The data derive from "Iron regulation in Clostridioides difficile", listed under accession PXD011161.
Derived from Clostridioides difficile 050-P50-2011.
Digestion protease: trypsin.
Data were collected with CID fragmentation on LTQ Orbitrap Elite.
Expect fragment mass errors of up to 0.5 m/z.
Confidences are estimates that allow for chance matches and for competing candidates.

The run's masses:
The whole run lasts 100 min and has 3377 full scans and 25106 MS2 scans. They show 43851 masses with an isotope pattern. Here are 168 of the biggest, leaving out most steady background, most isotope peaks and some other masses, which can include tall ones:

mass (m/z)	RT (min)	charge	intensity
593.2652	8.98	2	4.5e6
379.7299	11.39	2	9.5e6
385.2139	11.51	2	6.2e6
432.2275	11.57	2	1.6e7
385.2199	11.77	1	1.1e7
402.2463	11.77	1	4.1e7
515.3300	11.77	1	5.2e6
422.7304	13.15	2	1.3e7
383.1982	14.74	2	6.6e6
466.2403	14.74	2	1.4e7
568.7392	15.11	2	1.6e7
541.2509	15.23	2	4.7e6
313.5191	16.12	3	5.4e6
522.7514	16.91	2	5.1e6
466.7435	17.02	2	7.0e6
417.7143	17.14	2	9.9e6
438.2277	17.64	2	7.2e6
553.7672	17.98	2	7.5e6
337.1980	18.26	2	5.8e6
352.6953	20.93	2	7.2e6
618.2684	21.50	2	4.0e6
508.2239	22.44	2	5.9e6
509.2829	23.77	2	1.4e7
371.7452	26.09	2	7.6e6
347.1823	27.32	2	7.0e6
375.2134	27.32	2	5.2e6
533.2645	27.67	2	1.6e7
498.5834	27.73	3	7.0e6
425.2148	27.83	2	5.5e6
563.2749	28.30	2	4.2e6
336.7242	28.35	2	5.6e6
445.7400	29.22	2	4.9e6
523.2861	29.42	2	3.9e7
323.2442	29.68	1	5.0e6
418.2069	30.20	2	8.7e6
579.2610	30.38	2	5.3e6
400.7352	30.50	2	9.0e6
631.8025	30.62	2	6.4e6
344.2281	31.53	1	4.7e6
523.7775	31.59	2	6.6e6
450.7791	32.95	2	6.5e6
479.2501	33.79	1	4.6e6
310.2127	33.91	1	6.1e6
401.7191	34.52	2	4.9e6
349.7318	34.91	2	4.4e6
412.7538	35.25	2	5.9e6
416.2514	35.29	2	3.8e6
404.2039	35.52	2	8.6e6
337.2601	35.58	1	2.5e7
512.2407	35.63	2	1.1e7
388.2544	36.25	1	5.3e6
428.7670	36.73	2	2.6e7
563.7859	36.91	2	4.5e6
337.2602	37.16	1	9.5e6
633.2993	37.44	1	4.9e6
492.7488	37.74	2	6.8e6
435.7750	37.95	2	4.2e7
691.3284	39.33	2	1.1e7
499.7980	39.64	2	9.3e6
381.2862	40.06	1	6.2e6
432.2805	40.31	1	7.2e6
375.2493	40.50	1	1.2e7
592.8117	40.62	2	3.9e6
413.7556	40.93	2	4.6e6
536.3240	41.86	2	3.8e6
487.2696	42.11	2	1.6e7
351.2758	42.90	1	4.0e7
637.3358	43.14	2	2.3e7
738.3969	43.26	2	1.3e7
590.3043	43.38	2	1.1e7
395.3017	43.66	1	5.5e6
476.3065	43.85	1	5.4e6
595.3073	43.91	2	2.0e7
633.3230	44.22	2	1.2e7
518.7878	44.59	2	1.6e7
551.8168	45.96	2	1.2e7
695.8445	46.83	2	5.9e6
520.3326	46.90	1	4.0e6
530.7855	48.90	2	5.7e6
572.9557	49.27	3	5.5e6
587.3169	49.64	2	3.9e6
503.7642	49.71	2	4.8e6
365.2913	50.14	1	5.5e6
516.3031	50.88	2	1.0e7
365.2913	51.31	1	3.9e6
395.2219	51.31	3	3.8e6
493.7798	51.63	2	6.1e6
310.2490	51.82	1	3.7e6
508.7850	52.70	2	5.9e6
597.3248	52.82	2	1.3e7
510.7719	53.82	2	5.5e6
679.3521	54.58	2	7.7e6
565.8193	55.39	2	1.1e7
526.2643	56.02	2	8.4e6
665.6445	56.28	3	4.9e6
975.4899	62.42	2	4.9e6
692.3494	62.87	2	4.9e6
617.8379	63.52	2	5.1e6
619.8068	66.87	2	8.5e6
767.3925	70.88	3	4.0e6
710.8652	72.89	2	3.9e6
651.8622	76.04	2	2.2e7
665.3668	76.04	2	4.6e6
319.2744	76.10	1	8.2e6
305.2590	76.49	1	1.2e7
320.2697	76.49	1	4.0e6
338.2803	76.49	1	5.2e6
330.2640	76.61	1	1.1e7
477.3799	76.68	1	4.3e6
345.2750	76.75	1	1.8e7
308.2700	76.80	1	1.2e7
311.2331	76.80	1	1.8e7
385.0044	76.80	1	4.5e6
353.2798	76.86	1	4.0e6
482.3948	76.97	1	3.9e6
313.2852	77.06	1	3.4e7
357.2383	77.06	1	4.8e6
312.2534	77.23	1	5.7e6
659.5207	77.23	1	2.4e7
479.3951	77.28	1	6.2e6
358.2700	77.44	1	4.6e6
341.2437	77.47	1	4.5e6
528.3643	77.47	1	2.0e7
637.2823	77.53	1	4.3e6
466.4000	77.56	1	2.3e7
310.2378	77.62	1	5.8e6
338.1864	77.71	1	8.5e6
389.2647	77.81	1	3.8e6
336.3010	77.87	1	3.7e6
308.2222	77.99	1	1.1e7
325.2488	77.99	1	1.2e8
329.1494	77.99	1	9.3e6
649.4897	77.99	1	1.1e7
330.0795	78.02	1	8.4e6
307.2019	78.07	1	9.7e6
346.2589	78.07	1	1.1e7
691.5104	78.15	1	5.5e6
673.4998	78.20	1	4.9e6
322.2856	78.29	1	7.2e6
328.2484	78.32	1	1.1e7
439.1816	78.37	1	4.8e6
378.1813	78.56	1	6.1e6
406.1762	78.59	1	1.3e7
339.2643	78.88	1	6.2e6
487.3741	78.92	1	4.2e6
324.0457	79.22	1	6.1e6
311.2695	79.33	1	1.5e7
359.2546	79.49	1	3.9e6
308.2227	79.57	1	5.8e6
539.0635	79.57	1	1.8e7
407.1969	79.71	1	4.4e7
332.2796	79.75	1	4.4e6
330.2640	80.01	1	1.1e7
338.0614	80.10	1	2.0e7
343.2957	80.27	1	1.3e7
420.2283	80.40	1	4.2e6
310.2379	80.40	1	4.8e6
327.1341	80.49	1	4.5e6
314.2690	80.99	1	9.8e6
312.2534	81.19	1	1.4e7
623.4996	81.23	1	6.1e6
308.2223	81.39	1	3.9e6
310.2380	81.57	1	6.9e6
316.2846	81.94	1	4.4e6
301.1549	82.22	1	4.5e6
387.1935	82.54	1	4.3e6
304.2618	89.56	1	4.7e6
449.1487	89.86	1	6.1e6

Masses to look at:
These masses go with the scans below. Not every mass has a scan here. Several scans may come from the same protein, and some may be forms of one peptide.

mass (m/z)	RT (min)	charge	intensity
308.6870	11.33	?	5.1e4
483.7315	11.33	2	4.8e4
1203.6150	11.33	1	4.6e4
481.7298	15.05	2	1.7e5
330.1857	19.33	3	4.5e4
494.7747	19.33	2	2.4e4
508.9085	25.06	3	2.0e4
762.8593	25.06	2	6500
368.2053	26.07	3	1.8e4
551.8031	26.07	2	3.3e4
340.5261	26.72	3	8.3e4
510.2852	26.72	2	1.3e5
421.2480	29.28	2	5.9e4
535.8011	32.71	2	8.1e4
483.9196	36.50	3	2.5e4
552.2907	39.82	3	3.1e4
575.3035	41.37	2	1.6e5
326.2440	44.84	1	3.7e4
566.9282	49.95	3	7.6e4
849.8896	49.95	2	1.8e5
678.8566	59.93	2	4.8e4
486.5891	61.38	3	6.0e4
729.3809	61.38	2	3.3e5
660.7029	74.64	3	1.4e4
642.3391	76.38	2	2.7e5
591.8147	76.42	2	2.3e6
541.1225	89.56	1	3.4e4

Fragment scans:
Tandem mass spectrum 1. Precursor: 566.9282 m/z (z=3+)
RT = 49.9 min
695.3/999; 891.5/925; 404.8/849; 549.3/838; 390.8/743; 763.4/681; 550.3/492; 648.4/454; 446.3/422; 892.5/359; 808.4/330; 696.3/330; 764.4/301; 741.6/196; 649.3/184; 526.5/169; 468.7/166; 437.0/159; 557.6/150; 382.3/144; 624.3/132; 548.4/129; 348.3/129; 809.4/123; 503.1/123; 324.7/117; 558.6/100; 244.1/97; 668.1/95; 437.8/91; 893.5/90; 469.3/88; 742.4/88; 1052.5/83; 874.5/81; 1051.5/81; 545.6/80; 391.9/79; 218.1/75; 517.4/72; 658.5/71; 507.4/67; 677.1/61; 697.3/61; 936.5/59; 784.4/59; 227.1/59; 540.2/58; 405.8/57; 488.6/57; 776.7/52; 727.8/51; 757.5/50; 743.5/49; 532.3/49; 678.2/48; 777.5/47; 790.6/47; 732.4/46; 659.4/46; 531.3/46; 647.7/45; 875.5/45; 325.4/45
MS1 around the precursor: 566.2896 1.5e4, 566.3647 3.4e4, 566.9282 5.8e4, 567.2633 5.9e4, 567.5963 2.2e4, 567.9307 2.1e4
Assigned peaks: 695.3 is b6, 891.5 is y8, 404.8 is b7^2, 763.4 is y7, 648.4 is y6, 446.3 is y8^2, 892.5 is y8+i, 808.4 is b7, 696.3 is b6+i, 764.4 is y7+i, 741.6 is b13^2, 649.3 is y6+i, 526.5 is b9^2, 468.7 is b8^2, 382.3 is y7^2, 624.3 is b5, 809.4 is b7+i, 503.1 is y9^2, 324.7 is y6^2, 1051.5 is b9, 218.1 is y2, 517.4 is b9-H2O^2, 936.5 is b8, 732.4 is b13-H2O^2
Proposed peptides:
#1 M(+15.99)LSEM(+15.99)AIQDPEGFAK (0.99)
From: Large ribosomal subunit protein bL20 (rplT, Q189N4)

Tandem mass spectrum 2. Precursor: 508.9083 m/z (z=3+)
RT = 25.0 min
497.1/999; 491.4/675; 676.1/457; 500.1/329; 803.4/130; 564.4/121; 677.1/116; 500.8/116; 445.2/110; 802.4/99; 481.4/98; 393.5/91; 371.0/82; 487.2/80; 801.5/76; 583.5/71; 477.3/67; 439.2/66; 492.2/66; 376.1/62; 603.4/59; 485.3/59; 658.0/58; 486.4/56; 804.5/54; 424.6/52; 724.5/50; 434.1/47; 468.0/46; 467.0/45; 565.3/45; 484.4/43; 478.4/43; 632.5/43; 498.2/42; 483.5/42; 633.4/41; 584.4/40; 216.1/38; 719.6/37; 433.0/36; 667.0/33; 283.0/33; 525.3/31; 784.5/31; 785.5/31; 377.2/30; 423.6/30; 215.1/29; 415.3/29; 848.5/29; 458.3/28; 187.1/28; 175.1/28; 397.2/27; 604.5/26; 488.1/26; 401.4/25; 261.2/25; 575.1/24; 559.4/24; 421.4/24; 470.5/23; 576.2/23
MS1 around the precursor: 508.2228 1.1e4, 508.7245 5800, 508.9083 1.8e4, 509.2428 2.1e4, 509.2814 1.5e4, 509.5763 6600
Assigned peaks: 676.1 is y12^2 or b13^2, 564.4 is y5, 481.4 is b9^2, 477.3 is y4, 376.1 is y3, 565.3 is y5+i
Proposed peptides:
#1 SSSDEKVDISTNSR (0.99)
From: SPFH domain-containing protein (KRQ00_001934, A0A9P4D9G8)

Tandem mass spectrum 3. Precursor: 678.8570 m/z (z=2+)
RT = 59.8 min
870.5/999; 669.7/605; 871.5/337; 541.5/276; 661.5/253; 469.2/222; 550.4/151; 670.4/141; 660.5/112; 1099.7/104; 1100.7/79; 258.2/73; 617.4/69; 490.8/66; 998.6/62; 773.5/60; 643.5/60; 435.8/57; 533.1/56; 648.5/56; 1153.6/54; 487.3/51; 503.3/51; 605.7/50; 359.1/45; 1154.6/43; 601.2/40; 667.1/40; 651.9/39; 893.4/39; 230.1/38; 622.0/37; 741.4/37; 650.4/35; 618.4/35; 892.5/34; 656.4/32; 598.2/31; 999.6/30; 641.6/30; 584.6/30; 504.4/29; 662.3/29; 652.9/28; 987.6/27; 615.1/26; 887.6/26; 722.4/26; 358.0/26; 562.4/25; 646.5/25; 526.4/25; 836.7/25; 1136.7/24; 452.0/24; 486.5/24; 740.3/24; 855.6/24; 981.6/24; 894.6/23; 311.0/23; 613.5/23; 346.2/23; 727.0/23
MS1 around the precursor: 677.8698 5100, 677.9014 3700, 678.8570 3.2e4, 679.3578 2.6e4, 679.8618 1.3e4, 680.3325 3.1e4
Assigned peaks: 870.5 is y8, 669.7 is precursor-H2O^2, 871.5 is y8+i, 541.5 is y10-H2O^2, 469.2 is b4-H2O, 550.4 is y10^2, 1099.7 is y10, 1100.7 is y10+i, 258.2 is b2, 617.4 is y5, 998.6 is y9, 773.5 is y7, 435.8 is y8^2, 1153.6 is b10, 487.3 is b4, 503.3 is y4, 359.1 is b3, 1154.6 is b10+i, 230.1 is a2, 618.4 is y5+i, 999.6 is y9+i, 722.4 is b7-H2O, 981.6 is y9-NH3
Proposed peptides:
#1 AWTQPGVNWIGK (0.99)
From: Ion-translocating oxidoreductase complex subunit D (rnfD, A0AAX3GWA9)

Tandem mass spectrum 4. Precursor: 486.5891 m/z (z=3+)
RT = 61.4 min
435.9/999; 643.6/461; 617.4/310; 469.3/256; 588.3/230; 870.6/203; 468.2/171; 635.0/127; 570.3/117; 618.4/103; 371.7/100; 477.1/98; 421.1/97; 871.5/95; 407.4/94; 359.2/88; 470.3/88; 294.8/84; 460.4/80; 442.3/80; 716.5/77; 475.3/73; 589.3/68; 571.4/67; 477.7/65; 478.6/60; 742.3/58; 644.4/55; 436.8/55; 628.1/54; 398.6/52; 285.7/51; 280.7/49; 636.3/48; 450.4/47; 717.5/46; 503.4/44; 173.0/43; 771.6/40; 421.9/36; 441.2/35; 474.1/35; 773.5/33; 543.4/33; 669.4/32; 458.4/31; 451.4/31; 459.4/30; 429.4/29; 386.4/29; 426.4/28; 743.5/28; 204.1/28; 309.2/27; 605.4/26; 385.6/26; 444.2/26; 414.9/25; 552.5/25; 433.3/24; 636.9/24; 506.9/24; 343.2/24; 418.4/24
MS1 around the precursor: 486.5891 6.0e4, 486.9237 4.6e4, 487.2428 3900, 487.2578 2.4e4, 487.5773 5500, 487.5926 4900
Against scan 3, this peptide measures about 101.05 Da heavier. Recurring here: scan 3's y4, y5, y7, y8 and y8^2. Moved by the same mass: scan 3's b2 to 359.2 (b3 here), b3 to 460.4 (b4 here), b4 to 588.3 (b5 here).
Assigned peaks: 435.9 is y8^2, 643.6 is y11^2, 617.4 is y5, 469.3 is b9-H2O^2, 588.3 is b5, 870.6 is y8, 570.3 is b5-H2O, 618.4 is y5+i, 371.7 is b7^2, 421.1 is b8^2, 871.5 is y8+i, 359.2 is b3, 294.8 is b5^2, 460.4 is b4, 442.3 is b4-H2O, 716.5 is y6, 589.3 is b5+i, 742.3 is b7, 717.5 is y6+i, 503.4 is y4, 773.5 is y7, 743.5 is b7+i, 204.1 is y2, 343.2 is b6^2
Proposed peptides:
#1 TAWTQPGVNWIGK (0.99)
From: Ion-translocating oxidoreductase complex subunit D (rnfD, A0AAX3GWA9)

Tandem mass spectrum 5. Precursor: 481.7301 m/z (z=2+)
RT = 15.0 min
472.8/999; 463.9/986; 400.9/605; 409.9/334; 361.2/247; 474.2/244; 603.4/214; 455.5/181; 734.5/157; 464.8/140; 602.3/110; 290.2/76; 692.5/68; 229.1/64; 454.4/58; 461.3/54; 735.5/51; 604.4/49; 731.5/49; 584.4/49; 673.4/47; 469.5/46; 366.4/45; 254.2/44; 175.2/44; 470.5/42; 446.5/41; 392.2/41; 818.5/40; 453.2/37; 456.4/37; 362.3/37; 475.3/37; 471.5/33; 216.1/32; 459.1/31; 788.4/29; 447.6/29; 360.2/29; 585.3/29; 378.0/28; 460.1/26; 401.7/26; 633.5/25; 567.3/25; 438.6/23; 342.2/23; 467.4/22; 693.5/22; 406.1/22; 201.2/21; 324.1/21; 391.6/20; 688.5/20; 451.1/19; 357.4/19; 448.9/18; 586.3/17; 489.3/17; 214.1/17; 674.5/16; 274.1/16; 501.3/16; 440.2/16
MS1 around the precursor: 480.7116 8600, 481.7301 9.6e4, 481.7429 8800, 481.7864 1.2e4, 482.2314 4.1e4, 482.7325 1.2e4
Assigned peaks: 472.8 is precursor-H2O^2, 400.9 is y7-H2O^2, 409.9 is y7^2, 361.2 is y3, 474.2 is y4, 603.4 is y5, 602.3 is b6, 290.2 is y2, 604.4 is y5+i, 731.5 is y6, 584.4 is b6-H2O, 673.4 is b7, 175.2 is y1, 818.5 is y7, 362.3 is y3+i, 475.3 is y4+i, 788.4 is b8, 360.2 is b4, 342.2 is b4-H2O, 214.1 is b3-H2O, 674.5 is b7+i
Proposed peptides:
#1 GSSQEIADR (0.99)
From: SPFH domain-containing protein (KRQ00_001934, A0A9P4D9G8)

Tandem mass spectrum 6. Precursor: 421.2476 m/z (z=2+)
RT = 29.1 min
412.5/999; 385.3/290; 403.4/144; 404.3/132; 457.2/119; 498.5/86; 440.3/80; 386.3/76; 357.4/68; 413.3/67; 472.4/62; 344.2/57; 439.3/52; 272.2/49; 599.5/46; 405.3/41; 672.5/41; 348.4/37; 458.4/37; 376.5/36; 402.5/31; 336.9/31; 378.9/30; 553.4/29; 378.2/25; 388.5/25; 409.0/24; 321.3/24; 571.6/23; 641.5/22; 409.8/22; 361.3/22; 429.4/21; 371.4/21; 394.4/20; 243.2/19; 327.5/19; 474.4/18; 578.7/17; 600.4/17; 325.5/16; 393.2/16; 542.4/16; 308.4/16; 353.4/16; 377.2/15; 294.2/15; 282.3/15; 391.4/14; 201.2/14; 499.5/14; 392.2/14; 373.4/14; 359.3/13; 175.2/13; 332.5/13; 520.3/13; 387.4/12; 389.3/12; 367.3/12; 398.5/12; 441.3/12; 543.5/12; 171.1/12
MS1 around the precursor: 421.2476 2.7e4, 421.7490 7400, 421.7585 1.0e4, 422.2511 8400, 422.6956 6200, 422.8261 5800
Assigned peaks: 412.5 is precursor-H2O^2, 385.3 is y3, 457.2 is b4, 440.3 is b4-NH3, 386.3 is y3+i, 439.3 is b4-H2O, 272.2 is y2, 458.4 is b4+i, 553.4 is b5-NH3, 641.5 is y5, 441.3 is b4-NH3+i
Proposed peptides:
#1 (+42.01)-ASKQIPR (0.25)
From: Uncharacterized protein (BN1095_470104, A0A031WK02), if the peptide is right

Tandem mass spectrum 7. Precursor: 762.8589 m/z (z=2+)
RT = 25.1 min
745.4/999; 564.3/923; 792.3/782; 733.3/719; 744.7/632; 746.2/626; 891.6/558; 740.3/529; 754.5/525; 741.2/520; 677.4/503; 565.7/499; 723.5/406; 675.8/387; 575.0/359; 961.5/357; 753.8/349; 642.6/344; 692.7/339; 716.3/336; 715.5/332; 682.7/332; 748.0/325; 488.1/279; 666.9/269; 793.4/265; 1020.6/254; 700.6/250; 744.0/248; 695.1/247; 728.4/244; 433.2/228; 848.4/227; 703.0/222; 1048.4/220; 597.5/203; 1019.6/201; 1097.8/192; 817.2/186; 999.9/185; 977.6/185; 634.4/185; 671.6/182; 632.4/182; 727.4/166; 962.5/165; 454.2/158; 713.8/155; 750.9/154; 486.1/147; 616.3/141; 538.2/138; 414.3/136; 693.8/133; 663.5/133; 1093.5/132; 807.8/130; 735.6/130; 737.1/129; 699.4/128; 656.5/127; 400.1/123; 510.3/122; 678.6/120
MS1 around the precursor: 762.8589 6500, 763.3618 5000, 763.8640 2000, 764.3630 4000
Assigned peaks: 564.3 is y5, 792.3 is y7, 733.3 is b7, 891.6 is y8, 677.4 is y6, 675.8 is y12^2 or b13^2, 575.0 is y10^2, 961.5 is b9, 753.8 is precursor-H2O^2, 488.1 is b5-H2O, 793.4 is y7+i, 848.4 is b8, 1019.6 is y9, 634.4 is b6, 632.4 is y11^2 or b12^2, 962.5 is b9+i, 616.3 is b6-H2O, 510.3 is y9^2, 678.6 is y6+i
Proposed peptides:
#1 SSSDEKVDISTNSR (0.99)
From: SPFH domain-containing protein (KRQ00_001934, A0A9P4D9G8)

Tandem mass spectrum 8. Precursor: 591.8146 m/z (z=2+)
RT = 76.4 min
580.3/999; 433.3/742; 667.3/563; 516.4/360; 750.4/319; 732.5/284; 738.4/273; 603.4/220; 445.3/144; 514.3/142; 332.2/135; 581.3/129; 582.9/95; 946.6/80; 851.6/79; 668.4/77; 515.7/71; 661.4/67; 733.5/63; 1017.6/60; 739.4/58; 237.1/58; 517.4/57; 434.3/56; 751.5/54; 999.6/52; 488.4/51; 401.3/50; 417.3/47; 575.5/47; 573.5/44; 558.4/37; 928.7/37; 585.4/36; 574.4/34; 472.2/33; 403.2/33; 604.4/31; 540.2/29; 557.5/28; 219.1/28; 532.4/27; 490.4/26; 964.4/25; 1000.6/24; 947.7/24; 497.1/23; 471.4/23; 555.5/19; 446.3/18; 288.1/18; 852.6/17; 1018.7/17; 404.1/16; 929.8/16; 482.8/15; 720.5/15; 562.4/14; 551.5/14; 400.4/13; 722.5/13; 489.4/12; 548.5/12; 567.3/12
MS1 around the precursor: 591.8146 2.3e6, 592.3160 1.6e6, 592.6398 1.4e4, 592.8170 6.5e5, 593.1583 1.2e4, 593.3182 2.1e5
Assigned peaks: 580.3 is y5, 433.3 is y4, 667.3 is y6, 516.4 is b5, 750.4 is b7, 732.5 is b7-H2O, 738.4 is y7, 603.4 is b6, 445.3 is b4, 332.2 is b3, 581.3 is y5+i, 582.9 is precursor-H2O^2, 946.6 is b9, 851.6 is y8, 668.4 is y6+i, 733.5 is b7-H2O+i, 1017.6 is b10, 739.4 is y7+i, 237.1 is y2, 517.4 is b5+i, 434.3 is y4+i, 751.5 is b7+i, 999.6 is b10-H2O, 488.4 is a5, 417.3 is a4, 928.7 is b9-H2O, 585.4 is b6-H2O, 604.4 is b6+i, 1000.6 is b10-H2O+i, 947.7 is b9+i, 446.3 is b4+i, 852.6 is y8+i, 1018.7 is b10+i, 929.8 is b9-H2O+i
Proposed peptides:
#1 AFLLASFPVAM(+15.99) (0.99)
From: Ion-translocating oxidoreductase complex subunit D (rnfD, A0AAX3GWA9)

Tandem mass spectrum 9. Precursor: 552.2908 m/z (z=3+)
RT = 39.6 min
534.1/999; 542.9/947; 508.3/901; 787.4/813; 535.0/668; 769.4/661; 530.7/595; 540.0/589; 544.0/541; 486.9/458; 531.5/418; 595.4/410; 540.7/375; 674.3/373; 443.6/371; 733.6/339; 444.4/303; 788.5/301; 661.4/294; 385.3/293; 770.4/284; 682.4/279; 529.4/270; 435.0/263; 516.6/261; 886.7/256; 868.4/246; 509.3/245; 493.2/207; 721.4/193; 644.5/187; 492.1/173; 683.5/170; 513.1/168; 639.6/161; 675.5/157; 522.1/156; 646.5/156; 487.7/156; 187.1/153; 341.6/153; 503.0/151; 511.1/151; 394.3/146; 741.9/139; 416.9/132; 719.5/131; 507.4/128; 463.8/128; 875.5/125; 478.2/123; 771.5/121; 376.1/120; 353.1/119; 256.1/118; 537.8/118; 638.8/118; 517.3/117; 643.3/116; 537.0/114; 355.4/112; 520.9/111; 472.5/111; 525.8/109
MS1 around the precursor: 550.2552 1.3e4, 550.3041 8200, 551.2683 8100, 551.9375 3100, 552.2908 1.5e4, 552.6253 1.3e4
Assigned peaks: 508.3 is y4, 787.4 is b6, 769.4 is y7, 530.7 is b9^2, 595.4 is y5, 674.3 is b5, 733.6 is y13^2, 788.5 is b6+i, 385.3 is y7^2, 682.4 is y6, 435.0 is y8^2 or b7-H2O^2, 868.4 is y8, 509.3 is y4+i, 675.5 is b5+i, 394.3 is y3-NH3 or b6^2
Proposed peptides:
#1 (+42.01)-M(+15.99)ENKLIVSSSPHVR (0.98)
From: Ion-translocating oxidoreductase complex subunit D (rnfD, A0AAX3GWA9)

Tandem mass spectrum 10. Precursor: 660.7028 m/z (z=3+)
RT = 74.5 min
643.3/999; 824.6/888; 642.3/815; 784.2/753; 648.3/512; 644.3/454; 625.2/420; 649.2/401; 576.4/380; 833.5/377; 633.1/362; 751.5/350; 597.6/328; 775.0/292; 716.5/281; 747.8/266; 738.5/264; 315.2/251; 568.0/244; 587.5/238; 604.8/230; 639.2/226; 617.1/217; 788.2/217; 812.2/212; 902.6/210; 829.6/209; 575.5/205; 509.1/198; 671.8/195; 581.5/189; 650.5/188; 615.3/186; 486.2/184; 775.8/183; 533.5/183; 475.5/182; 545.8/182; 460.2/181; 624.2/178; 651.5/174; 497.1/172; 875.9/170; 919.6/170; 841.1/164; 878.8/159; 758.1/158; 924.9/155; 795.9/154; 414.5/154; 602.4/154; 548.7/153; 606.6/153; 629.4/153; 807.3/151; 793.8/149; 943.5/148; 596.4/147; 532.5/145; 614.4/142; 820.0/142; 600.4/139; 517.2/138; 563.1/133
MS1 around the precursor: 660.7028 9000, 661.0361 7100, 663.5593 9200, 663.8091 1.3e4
Assigned peaks: 824.6 is b15-H2O^2, 784.2 is b14^2, 576.4 is b10^2, 833.5 is b15^2, 633.1 is b11^2, 716.5 is y7, 738.5 is b7, 315.2 is y3, 829.6 is y8, 414.5 is y4, 629.4 is y6
Proposed peptides:
#1 SPAQILQWQVLSNTVPAK (0.80)
From: Kappa-casein (CSN3, P02668, Bos taurus), a common contaminant, if the peptide is right

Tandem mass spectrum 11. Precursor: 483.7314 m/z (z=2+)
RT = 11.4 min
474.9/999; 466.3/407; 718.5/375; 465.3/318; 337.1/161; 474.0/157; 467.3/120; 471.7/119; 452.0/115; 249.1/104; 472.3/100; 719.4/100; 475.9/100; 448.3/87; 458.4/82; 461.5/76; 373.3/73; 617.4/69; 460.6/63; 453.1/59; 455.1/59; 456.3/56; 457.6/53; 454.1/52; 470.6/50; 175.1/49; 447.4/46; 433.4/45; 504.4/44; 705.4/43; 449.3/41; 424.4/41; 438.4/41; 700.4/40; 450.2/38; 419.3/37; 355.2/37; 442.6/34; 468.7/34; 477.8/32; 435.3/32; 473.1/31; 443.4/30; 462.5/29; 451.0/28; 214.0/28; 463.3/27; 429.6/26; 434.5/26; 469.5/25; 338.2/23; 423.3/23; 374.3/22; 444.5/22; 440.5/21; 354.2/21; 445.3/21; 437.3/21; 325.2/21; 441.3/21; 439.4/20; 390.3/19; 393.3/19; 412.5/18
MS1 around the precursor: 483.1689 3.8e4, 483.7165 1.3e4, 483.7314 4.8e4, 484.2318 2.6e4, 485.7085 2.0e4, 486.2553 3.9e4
Assigned peaks: 474.9 is precursor-H2O^2, 718.5 is y6, 249.1 is b2, 719.4 is y6+i, 617.4 is y5, 504.4 is y4, 700.4 is y6-H2O, 390.3 is y3
Proposed peptides:
#1 TM(+15.99)TLNNEK (0.99)
From: SPFH domain-containing protein (KRQ00_001934, A0A9P4D9G8)

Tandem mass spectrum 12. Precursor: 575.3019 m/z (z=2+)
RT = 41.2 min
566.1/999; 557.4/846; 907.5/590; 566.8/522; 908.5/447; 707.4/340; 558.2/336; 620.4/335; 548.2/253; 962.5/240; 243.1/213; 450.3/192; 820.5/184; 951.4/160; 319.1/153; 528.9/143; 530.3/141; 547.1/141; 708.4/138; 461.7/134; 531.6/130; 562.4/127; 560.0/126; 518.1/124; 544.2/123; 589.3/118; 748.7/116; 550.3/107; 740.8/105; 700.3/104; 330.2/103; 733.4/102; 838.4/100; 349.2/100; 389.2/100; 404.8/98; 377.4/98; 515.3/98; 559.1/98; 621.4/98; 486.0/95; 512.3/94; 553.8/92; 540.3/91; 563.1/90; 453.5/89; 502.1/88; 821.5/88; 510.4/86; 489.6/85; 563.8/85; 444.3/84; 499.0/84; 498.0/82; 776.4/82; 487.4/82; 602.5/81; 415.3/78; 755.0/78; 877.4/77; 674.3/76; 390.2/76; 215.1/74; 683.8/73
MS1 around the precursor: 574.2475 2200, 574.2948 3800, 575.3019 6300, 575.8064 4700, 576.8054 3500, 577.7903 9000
Assigned peaks: 566.1 is precursor-H2O^2, 907.5 is y9, 707.4 is y7, 620.4 is y6, 243.1 is b2, 450.3 is y4, 820.5 is y8, 530.3 is b5, 708.4 is y7+i, 330.2 is b3, 349.2 is y3, 621.4 is y6+i, 512.3 is b5-H2O, 821.5 is y8+i, 415.3 is a4, 215.1 is a2
Proposed peptides:
#1 LESISGITSDK (0.99)
From: Ribonuclease Y (rny, Q18BJ3)

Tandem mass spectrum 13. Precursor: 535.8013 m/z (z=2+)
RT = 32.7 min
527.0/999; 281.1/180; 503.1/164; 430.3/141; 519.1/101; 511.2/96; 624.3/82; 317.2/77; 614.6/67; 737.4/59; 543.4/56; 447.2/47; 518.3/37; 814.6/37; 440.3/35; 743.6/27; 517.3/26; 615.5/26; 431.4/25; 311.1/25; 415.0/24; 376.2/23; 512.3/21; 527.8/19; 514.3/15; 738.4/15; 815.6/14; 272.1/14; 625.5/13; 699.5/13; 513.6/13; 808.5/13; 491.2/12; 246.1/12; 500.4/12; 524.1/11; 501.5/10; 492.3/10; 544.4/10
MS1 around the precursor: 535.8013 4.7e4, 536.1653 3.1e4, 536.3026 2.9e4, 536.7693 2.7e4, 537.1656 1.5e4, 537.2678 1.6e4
Assigned peaks: 527.0 is precursor-H2O^2, 430.3 is y4, 511.2 is b5-NH3, 624.3 is b6-NH3, 317.2 is y3, 614.6 is y6, 737.4 is b7-NH3, 543.4 is y5, 814.6 is y8, 440.3 is b4-NH3, 743.6 is y7, 615.5 is y6+i, 431.4 is y4+i, 311.1 is b3-NH3, 512.3 is b5-NH3+i, 738.4 is b7-NH3+i, 815.6 is y8+i, 625.5 is b6-NH3+i, 544.4 is y5+i
Proposed peptides:
#1 QQAEAIIAAR (0.99)
From: SPFH domain-containing protein (KRQ00_001934, A0A9P4D9G8)

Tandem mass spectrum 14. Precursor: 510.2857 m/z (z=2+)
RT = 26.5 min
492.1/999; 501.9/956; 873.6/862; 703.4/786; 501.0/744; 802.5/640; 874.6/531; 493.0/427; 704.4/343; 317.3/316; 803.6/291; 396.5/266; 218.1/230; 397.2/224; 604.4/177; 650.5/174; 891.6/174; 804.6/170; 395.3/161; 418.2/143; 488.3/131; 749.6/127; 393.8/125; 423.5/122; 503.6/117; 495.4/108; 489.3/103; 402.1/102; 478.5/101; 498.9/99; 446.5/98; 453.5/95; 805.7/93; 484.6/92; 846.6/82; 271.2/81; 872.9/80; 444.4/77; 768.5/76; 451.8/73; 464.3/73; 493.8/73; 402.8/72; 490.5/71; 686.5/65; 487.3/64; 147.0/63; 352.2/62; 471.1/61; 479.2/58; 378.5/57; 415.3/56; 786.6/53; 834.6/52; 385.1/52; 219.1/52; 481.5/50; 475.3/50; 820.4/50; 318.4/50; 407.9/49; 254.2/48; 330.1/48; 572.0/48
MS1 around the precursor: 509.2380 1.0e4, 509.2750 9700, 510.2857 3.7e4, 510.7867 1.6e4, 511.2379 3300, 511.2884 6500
Assigned peaks: 873.6 is b8, 703.4 is b6, 501.0 is precursor-H2O^2, 802.5 is b7, 874.6 is b8+i, 704.4 is b6+i, 317.3 is y3, 803.6 is b7+i, 218.1 is y2, 650.5 is y6, 749.6 is y7, 503.6 is y5, 446.5 is y4, 453.5 is y8^2, 271.2 is b2, 686.5 is b6-NH3, 147.0 is y1, 254.2 is b2-NH3
Proposed peptides:
#1 NRVFGEVAK (0.99)
From: Ion-translocating oxidoreductase complex subunit D (rnfD, A0AAX3GWA9)

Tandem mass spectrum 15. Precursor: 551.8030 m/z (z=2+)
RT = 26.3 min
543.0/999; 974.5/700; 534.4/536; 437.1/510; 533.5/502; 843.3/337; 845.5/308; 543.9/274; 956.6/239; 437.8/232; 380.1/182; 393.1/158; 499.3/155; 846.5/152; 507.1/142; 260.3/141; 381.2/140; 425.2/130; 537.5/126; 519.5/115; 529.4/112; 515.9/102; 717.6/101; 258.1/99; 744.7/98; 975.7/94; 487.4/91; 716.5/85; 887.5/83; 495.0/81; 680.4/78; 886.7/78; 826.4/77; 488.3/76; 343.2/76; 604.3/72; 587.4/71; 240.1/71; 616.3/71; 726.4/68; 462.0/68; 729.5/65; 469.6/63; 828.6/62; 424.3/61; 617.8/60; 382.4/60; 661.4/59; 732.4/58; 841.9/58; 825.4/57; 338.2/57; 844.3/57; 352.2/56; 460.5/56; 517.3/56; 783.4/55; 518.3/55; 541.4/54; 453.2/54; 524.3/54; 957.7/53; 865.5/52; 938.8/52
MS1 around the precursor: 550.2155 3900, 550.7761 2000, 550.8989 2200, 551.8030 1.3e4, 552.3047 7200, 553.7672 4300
Assigned peaks: 543.0 is precursor-H2O^2, 974.5 is y8, 843.3 is b7, 845.5 is y7, 956.6 is b8, 499.3 is b4-NH3, 846.5 is y7+i, 260.3 is y2, 258.1 is b2, 716.5 is y6, 826.4 is b7-NH3, 240.1 is b2-H2O, 726.4 is b6-H2O, 825.4 is b7-H2O, 844.3 is b7+i, 957.7 is b8+i
Proposed peptides:
#1 KEEEVEVIK (0.99)
From: Ribonuclease Y (rny, Q18BJ3)

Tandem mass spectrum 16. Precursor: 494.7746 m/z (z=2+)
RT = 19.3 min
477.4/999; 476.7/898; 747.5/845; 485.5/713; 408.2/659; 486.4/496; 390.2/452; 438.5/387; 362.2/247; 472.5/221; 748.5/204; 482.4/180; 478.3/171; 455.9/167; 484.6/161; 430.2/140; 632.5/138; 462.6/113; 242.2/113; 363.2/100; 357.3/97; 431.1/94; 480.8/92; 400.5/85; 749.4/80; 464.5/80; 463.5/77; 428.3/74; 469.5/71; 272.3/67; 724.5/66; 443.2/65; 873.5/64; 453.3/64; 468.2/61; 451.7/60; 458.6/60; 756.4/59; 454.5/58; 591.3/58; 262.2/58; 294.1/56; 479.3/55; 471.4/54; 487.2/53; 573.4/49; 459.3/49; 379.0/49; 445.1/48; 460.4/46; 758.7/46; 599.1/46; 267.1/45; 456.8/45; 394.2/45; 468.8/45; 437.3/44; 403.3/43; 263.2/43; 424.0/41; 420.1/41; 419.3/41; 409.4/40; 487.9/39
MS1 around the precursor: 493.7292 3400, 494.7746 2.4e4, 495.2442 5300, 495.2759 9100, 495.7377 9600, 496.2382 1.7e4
Assigned peaks: 747.5 is y6, 485.5 is precursor-H2O^2, 390.2 is y3, 438.5 is y7^2, 748.5 is y6+i, 632.5 is y5, 242.2 is b2, 357.3 is b3, 262.2 is y2
Proposed peptides:
#1 LKDELQSR (0.98)
From: SPFH domain-containing protein (KRQ00_001934, A0A9P4D9G8)

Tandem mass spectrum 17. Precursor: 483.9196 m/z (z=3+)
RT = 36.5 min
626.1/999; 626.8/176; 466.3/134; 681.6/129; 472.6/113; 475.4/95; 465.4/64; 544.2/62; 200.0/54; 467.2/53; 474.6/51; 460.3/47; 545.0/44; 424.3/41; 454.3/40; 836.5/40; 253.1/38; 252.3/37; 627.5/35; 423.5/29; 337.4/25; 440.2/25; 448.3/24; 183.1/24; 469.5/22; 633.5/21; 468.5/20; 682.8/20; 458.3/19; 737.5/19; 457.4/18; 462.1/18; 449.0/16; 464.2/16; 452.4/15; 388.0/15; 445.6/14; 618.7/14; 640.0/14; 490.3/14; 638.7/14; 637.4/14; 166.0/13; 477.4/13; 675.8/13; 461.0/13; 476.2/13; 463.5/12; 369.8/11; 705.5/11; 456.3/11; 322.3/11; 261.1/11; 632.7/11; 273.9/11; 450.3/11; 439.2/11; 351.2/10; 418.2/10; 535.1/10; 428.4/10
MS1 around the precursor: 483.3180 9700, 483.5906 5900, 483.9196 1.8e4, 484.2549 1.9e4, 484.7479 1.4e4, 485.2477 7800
Assigned peaks: no ion series assigned
Proposed peptides: unidentified

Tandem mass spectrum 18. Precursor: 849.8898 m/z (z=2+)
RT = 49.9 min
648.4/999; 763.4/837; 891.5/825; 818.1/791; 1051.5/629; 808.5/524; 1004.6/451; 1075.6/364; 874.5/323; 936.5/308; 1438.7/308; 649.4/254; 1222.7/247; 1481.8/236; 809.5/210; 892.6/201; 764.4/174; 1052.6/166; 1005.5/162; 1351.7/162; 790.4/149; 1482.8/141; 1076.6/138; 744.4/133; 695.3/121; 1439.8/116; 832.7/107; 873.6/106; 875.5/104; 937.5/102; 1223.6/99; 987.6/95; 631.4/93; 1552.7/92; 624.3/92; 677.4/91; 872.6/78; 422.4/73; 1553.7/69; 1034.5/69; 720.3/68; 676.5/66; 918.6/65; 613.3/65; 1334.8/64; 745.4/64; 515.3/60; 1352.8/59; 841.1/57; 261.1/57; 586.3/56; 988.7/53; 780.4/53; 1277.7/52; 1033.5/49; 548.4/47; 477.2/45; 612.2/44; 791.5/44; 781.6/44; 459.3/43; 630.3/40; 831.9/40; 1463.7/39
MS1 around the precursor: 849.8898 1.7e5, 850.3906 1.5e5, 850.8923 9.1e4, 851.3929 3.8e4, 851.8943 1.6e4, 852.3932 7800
Same neutral mass as scan 1, in a different charge state and at about the same time. The peaks in common include scan 1's b5, b6, b7, b8, b9, y6, y7 and y8.
Assigned peaks: 648.4 is y6, 763.4 is y7, 891.5 is y8, 1051.5 is b9, 808.5 is b7, 1004.6 is y9, 1075.6 is y10, 874.5 is y8-NH3, 936.5 is b8, 1438.7 is y13, 649.4 is y6+i, 1222.7 is y11, 1481.8 is b13, 809.5 is b7+i, 892.6 is y8+i, 764.4 is y7+i, 1052.6 is b9+i, 1005.5 is y9+i, 1351.7 is y12, 790.4 is b7-H2O, 1482.8 is b13+i, 1076.6 is y10+i, 695.3 is b6, 1439.8 is y13+i, 875.5 is y8-NH3+i, 937.5 is b8+i, 1223.6 is y11+i, 987.6 is y9-NH3, 631.4 is y6-NH3, 1552.7 is b14, 624.3 is b5, 677.4 is b6-H2O, 422.4 is y4, 1553.7 is b14+i, 1034.5 is b9-NH3, 676.5 is y12^2, 918.6 is b8-H2O, 1352.8 is y12+i, 841.1 is precursor-H2O^2, 261.1 is b2, 988.7 is y9-NH3+i, 780.4 is a7, 1277.7 is b11, 1033.5 is b9-H2O, 477.2 is b4, 791.5 is b7-H2O+i, 459.3 is b4-H2O, 630.3 is y6-H2O, 1463.7 is b13-H2O
Proposed peptides:
#1 M(+15.99)LSEM(+15.99)AIQDPEGFAK (0.99)
From: Large ribosomal subunit protein bL20 (rplT, Q189N4)

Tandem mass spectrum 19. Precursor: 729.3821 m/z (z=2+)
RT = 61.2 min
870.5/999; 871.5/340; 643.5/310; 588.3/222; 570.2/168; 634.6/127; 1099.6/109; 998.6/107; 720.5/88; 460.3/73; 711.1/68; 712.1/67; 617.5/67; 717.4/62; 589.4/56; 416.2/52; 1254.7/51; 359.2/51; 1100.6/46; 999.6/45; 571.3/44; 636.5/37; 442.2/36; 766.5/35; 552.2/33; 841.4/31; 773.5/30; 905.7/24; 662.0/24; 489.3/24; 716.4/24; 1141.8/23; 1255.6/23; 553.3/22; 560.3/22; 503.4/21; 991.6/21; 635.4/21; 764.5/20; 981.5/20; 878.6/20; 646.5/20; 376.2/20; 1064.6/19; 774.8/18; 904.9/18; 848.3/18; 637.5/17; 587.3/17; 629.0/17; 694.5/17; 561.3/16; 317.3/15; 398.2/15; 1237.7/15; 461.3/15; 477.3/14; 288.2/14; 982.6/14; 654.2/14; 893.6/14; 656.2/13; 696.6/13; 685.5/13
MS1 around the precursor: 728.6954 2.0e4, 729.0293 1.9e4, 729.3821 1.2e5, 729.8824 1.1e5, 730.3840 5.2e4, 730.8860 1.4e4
Same neutral mass as scan 4, at another charge and at about the same time. Shared peaks include that scan's b4, b5, y4, y5, y6, y7, y8 and y11^2.
Assigned peaks: 870.5 is y8, 871.5 is y8+i, 643.5 is y11^2, 588.3 is b5, 570.2 is b5-H2O, 634.6 is y11-H2O^2, 1099.6 is y10, 998.6 is y9, 720.5 is precursor-H2O^2, 460.3 is b4, 617.5 is y5, 589.4 is b5+i, 1254.7 is b11, 359.2 is b3, 1100.6 is y10+i, 999.6 is y9+i, 442.2 is b4-H2O, 841.4 is b8, 773.5 is y7, 716.4 is y6, 1255.6 is b11+i, 560.3 is a5, 503.4 is y4, 317.3 is y3, 461.3 is b4+i
Proposed peptides:
#1 TAWTQPGVNWIGK (0.99)
From: Ion-translocating oxidoreductase complex subunit D (rnfD, A0AAX3GWA9)

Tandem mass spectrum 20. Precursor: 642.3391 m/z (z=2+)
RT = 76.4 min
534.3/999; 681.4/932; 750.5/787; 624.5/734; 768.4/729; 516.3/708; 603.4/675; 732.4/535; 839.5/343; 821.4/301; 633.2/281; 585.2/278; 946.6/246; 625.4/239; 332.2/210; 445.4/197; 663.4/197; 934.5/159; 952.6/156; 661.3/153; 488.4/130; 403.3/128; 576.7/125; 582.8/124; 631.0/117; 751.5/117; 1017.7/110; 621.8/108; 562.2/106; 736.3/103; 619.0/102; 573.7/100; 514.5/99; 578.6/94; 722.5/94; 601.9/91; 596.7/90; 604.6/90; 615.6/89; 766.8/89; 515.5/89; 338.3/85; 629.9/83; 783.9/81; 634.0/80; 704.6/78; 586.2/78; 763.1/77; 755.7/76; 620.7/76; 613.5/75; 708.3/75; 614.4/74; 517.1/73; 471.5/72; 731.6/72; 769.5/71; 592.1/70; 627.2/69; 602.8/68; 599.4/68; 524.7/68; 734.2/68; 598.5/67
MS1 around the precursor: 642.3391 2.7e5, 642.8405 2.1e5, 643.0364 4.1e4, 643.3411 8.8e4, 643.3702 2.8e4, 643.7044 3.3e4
Relative to scan 8, this peptide measures about 101.05 Da heavier. Recurring here: that scan's b3, b4, b5, b6, b7, b9 and b10. Shifted by that mass: that scan's y2 to 338.3 (y3 here), y4 to 534.3 (y5 here), y5 to 681.4 (y6 here), y6 to 768.4 (y7 here), y7 to 839.5 (y8 here).
Assigned peaks: 534.3 is y5, 681.4 is y6, 750.5 is b7, 768.4 is y7, 516.3 is b5, 603.4 is b6, 732.4 is b7-H2O, 839.5 is y8, 946.6 is b9, 332.2 is b3, 445.4 is b4, 663.4 is y6-H2O, 934.5 is y9-H2O, 952.6 is y9, 488.4 is a5, 751.5 is b7+i, 1017.7 is b10, 722.5 is a7, 604.6 is b6+i, 338.3 is y3, 517.1 is b5+i, 769.5 is y7+i
Proposed peptides:
#1 AFLLASFPVAM(+15.99)T (0.99)
From: Ion-translocating oxidoreductase complex subunit D (rnfD, A0AAX3GWA9)

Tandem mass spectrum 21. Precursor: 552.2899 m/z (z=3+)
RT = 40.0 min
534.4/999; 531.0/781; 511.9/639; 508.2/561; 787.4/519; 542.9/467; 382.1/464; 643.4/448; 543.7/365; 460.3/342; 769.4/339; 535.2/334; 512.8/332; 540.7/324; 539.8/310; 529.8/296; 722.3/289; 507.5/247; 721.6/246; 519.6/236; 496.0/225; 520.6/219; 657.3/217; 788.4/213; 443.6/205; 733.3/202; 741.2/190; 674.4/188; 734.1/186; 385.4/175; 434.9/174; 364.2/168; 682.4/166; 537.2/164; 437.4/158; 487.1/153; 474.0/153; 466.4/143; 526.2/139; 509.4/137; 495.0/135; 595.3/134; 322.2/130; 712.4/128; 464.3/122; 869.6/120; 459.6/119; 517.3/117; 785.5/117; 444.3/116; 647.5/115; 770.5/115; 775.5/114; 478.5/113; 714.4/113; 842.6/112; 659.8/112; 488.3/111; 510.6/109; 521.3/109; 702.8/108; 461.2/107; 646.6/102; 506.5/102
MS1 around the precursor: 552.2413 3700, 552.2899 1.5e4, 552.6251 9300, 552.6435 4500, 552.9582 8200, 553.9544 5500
Same precursor as scan 9 and at about the same time. Recurring here: scan 9's b5, b6, b9^2, y4, y5, y6, y7 and y7^2.
Assigned peaks: 531.0 is b9^2, 508.2 is y4, 787.4 is b6, 769.4 is y7, 657.3 is b5-NH3, 788.4 is b6+i, 741.2 is b13^2, 674.4 is b5, 385.4 is y7^2, 434.9 is y8^2 or b7-H2O^2, 682.4 is y6, 509.4 is y4+i, 595.3 is y5, 770.5 is y7+i
Proposed peptides:
#1 (+42.01)-M(+15.99)ENKLIVSSSPHVR (0.95)
From: Ion-translocating oxidoreductase complex subunit D (rnfD, A0AAX3GWA9)

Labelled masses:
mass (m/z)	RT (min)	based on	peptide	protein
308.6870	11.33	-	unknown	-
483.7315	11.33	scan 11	TM(+15.99)TLNNEK	SPFH domain-containing protein (A0A9P4D9G8)
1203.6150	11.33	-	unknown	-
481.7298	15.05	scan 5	GSSQEIADR	SPFH domain-containing protein (A0A9P4D9G8)
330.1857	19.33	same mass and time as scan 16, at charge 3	LKDELQSR	SPFH domain-containing protein (A0A9P4D9G8)
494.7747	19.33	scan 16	LKDELQSR	SPFH domain-containing protein (A0A9P4D9G8)
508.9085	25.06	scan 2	SSSDEKVDISTNSR	SPFH domain-containing protein (A0A9P4D9G8)
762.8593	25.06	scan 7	SSSDEKVDISTNSR	SPFH domain-containing protein (A0A9P4D9G8)
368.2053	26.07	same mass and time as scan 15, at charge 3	KEEEVEVIK	rny
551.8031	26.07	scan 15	KEEEVEVIK	rny
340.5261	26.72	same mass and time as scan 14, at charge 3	NRVFGEVAK	rnfD
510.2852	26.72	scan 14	NRVFGEVAK	rnfD
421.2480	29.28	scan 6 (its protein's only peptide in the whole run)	(+42.01)-ASKQIPR (only a guess)	Uncharacterized protein (A0A031WK02), if the peptide is right (rests on one peptide)
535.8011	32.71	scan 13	QQAEAIIAAR	SPFH domain-containing protein (A0A9P4D9G8)
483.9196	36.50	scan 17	unknown	-
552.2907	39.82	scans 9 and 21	(+42.01)-M(+15.99)ENKLIVSSSPHVR	rnfD
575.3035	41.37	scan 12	LESISGITSDK	rny
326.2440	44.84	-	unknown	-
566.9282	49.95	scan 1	M(+15.99)LSEM(+15.99)AIQDPEGFAK	rplT
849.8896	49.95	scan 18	M(+15.99)LSEM(+15.99)AIQDPEGFAK	rplT
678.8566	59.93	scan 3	AWTQPGVNWIGK	rnfD
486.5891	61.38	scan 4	TAWTQPGVNWIGK	rnfD
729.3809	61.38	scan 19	TAWTQPGVNWIGK	rnfD
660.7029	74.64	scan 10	SPAQILQWQVLSNTVPAK (uncertain)	CSN3 of Bos taurus, a contaminant, if the peptide is right
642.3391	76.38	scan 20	AFLLASFPVAM(+15.99)T	rnfD
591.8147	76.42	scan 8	AFLLASFPVAM(+15.99)	rnfD
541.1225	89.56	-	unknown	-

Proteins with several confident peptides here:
- Scans 2, 5, 7, 11, 13 and 16: 5 peptides of SPFH domain-containing protein (KRQ00_001934, A0A9P4D9G8). These scans cover residues 120-133, 141-148, 216-232 and 262-271 of its 329 residues.
- Scans 3, 4, 8, 9, 14, 19, 20 and 21: 6 peptides of Ion-translocating oxidoreductase complex subunit D (rnfD, A0AAX3GWA9). These scans cover residues 1-14, 129-152 and 317-325 of its 325 residues.
- Scans 12 and 15: 2 peptides of Ribonuclease Y (rny, Q18BJ3). These scans cover residues 122-130 and 137-147 of its 513 residues.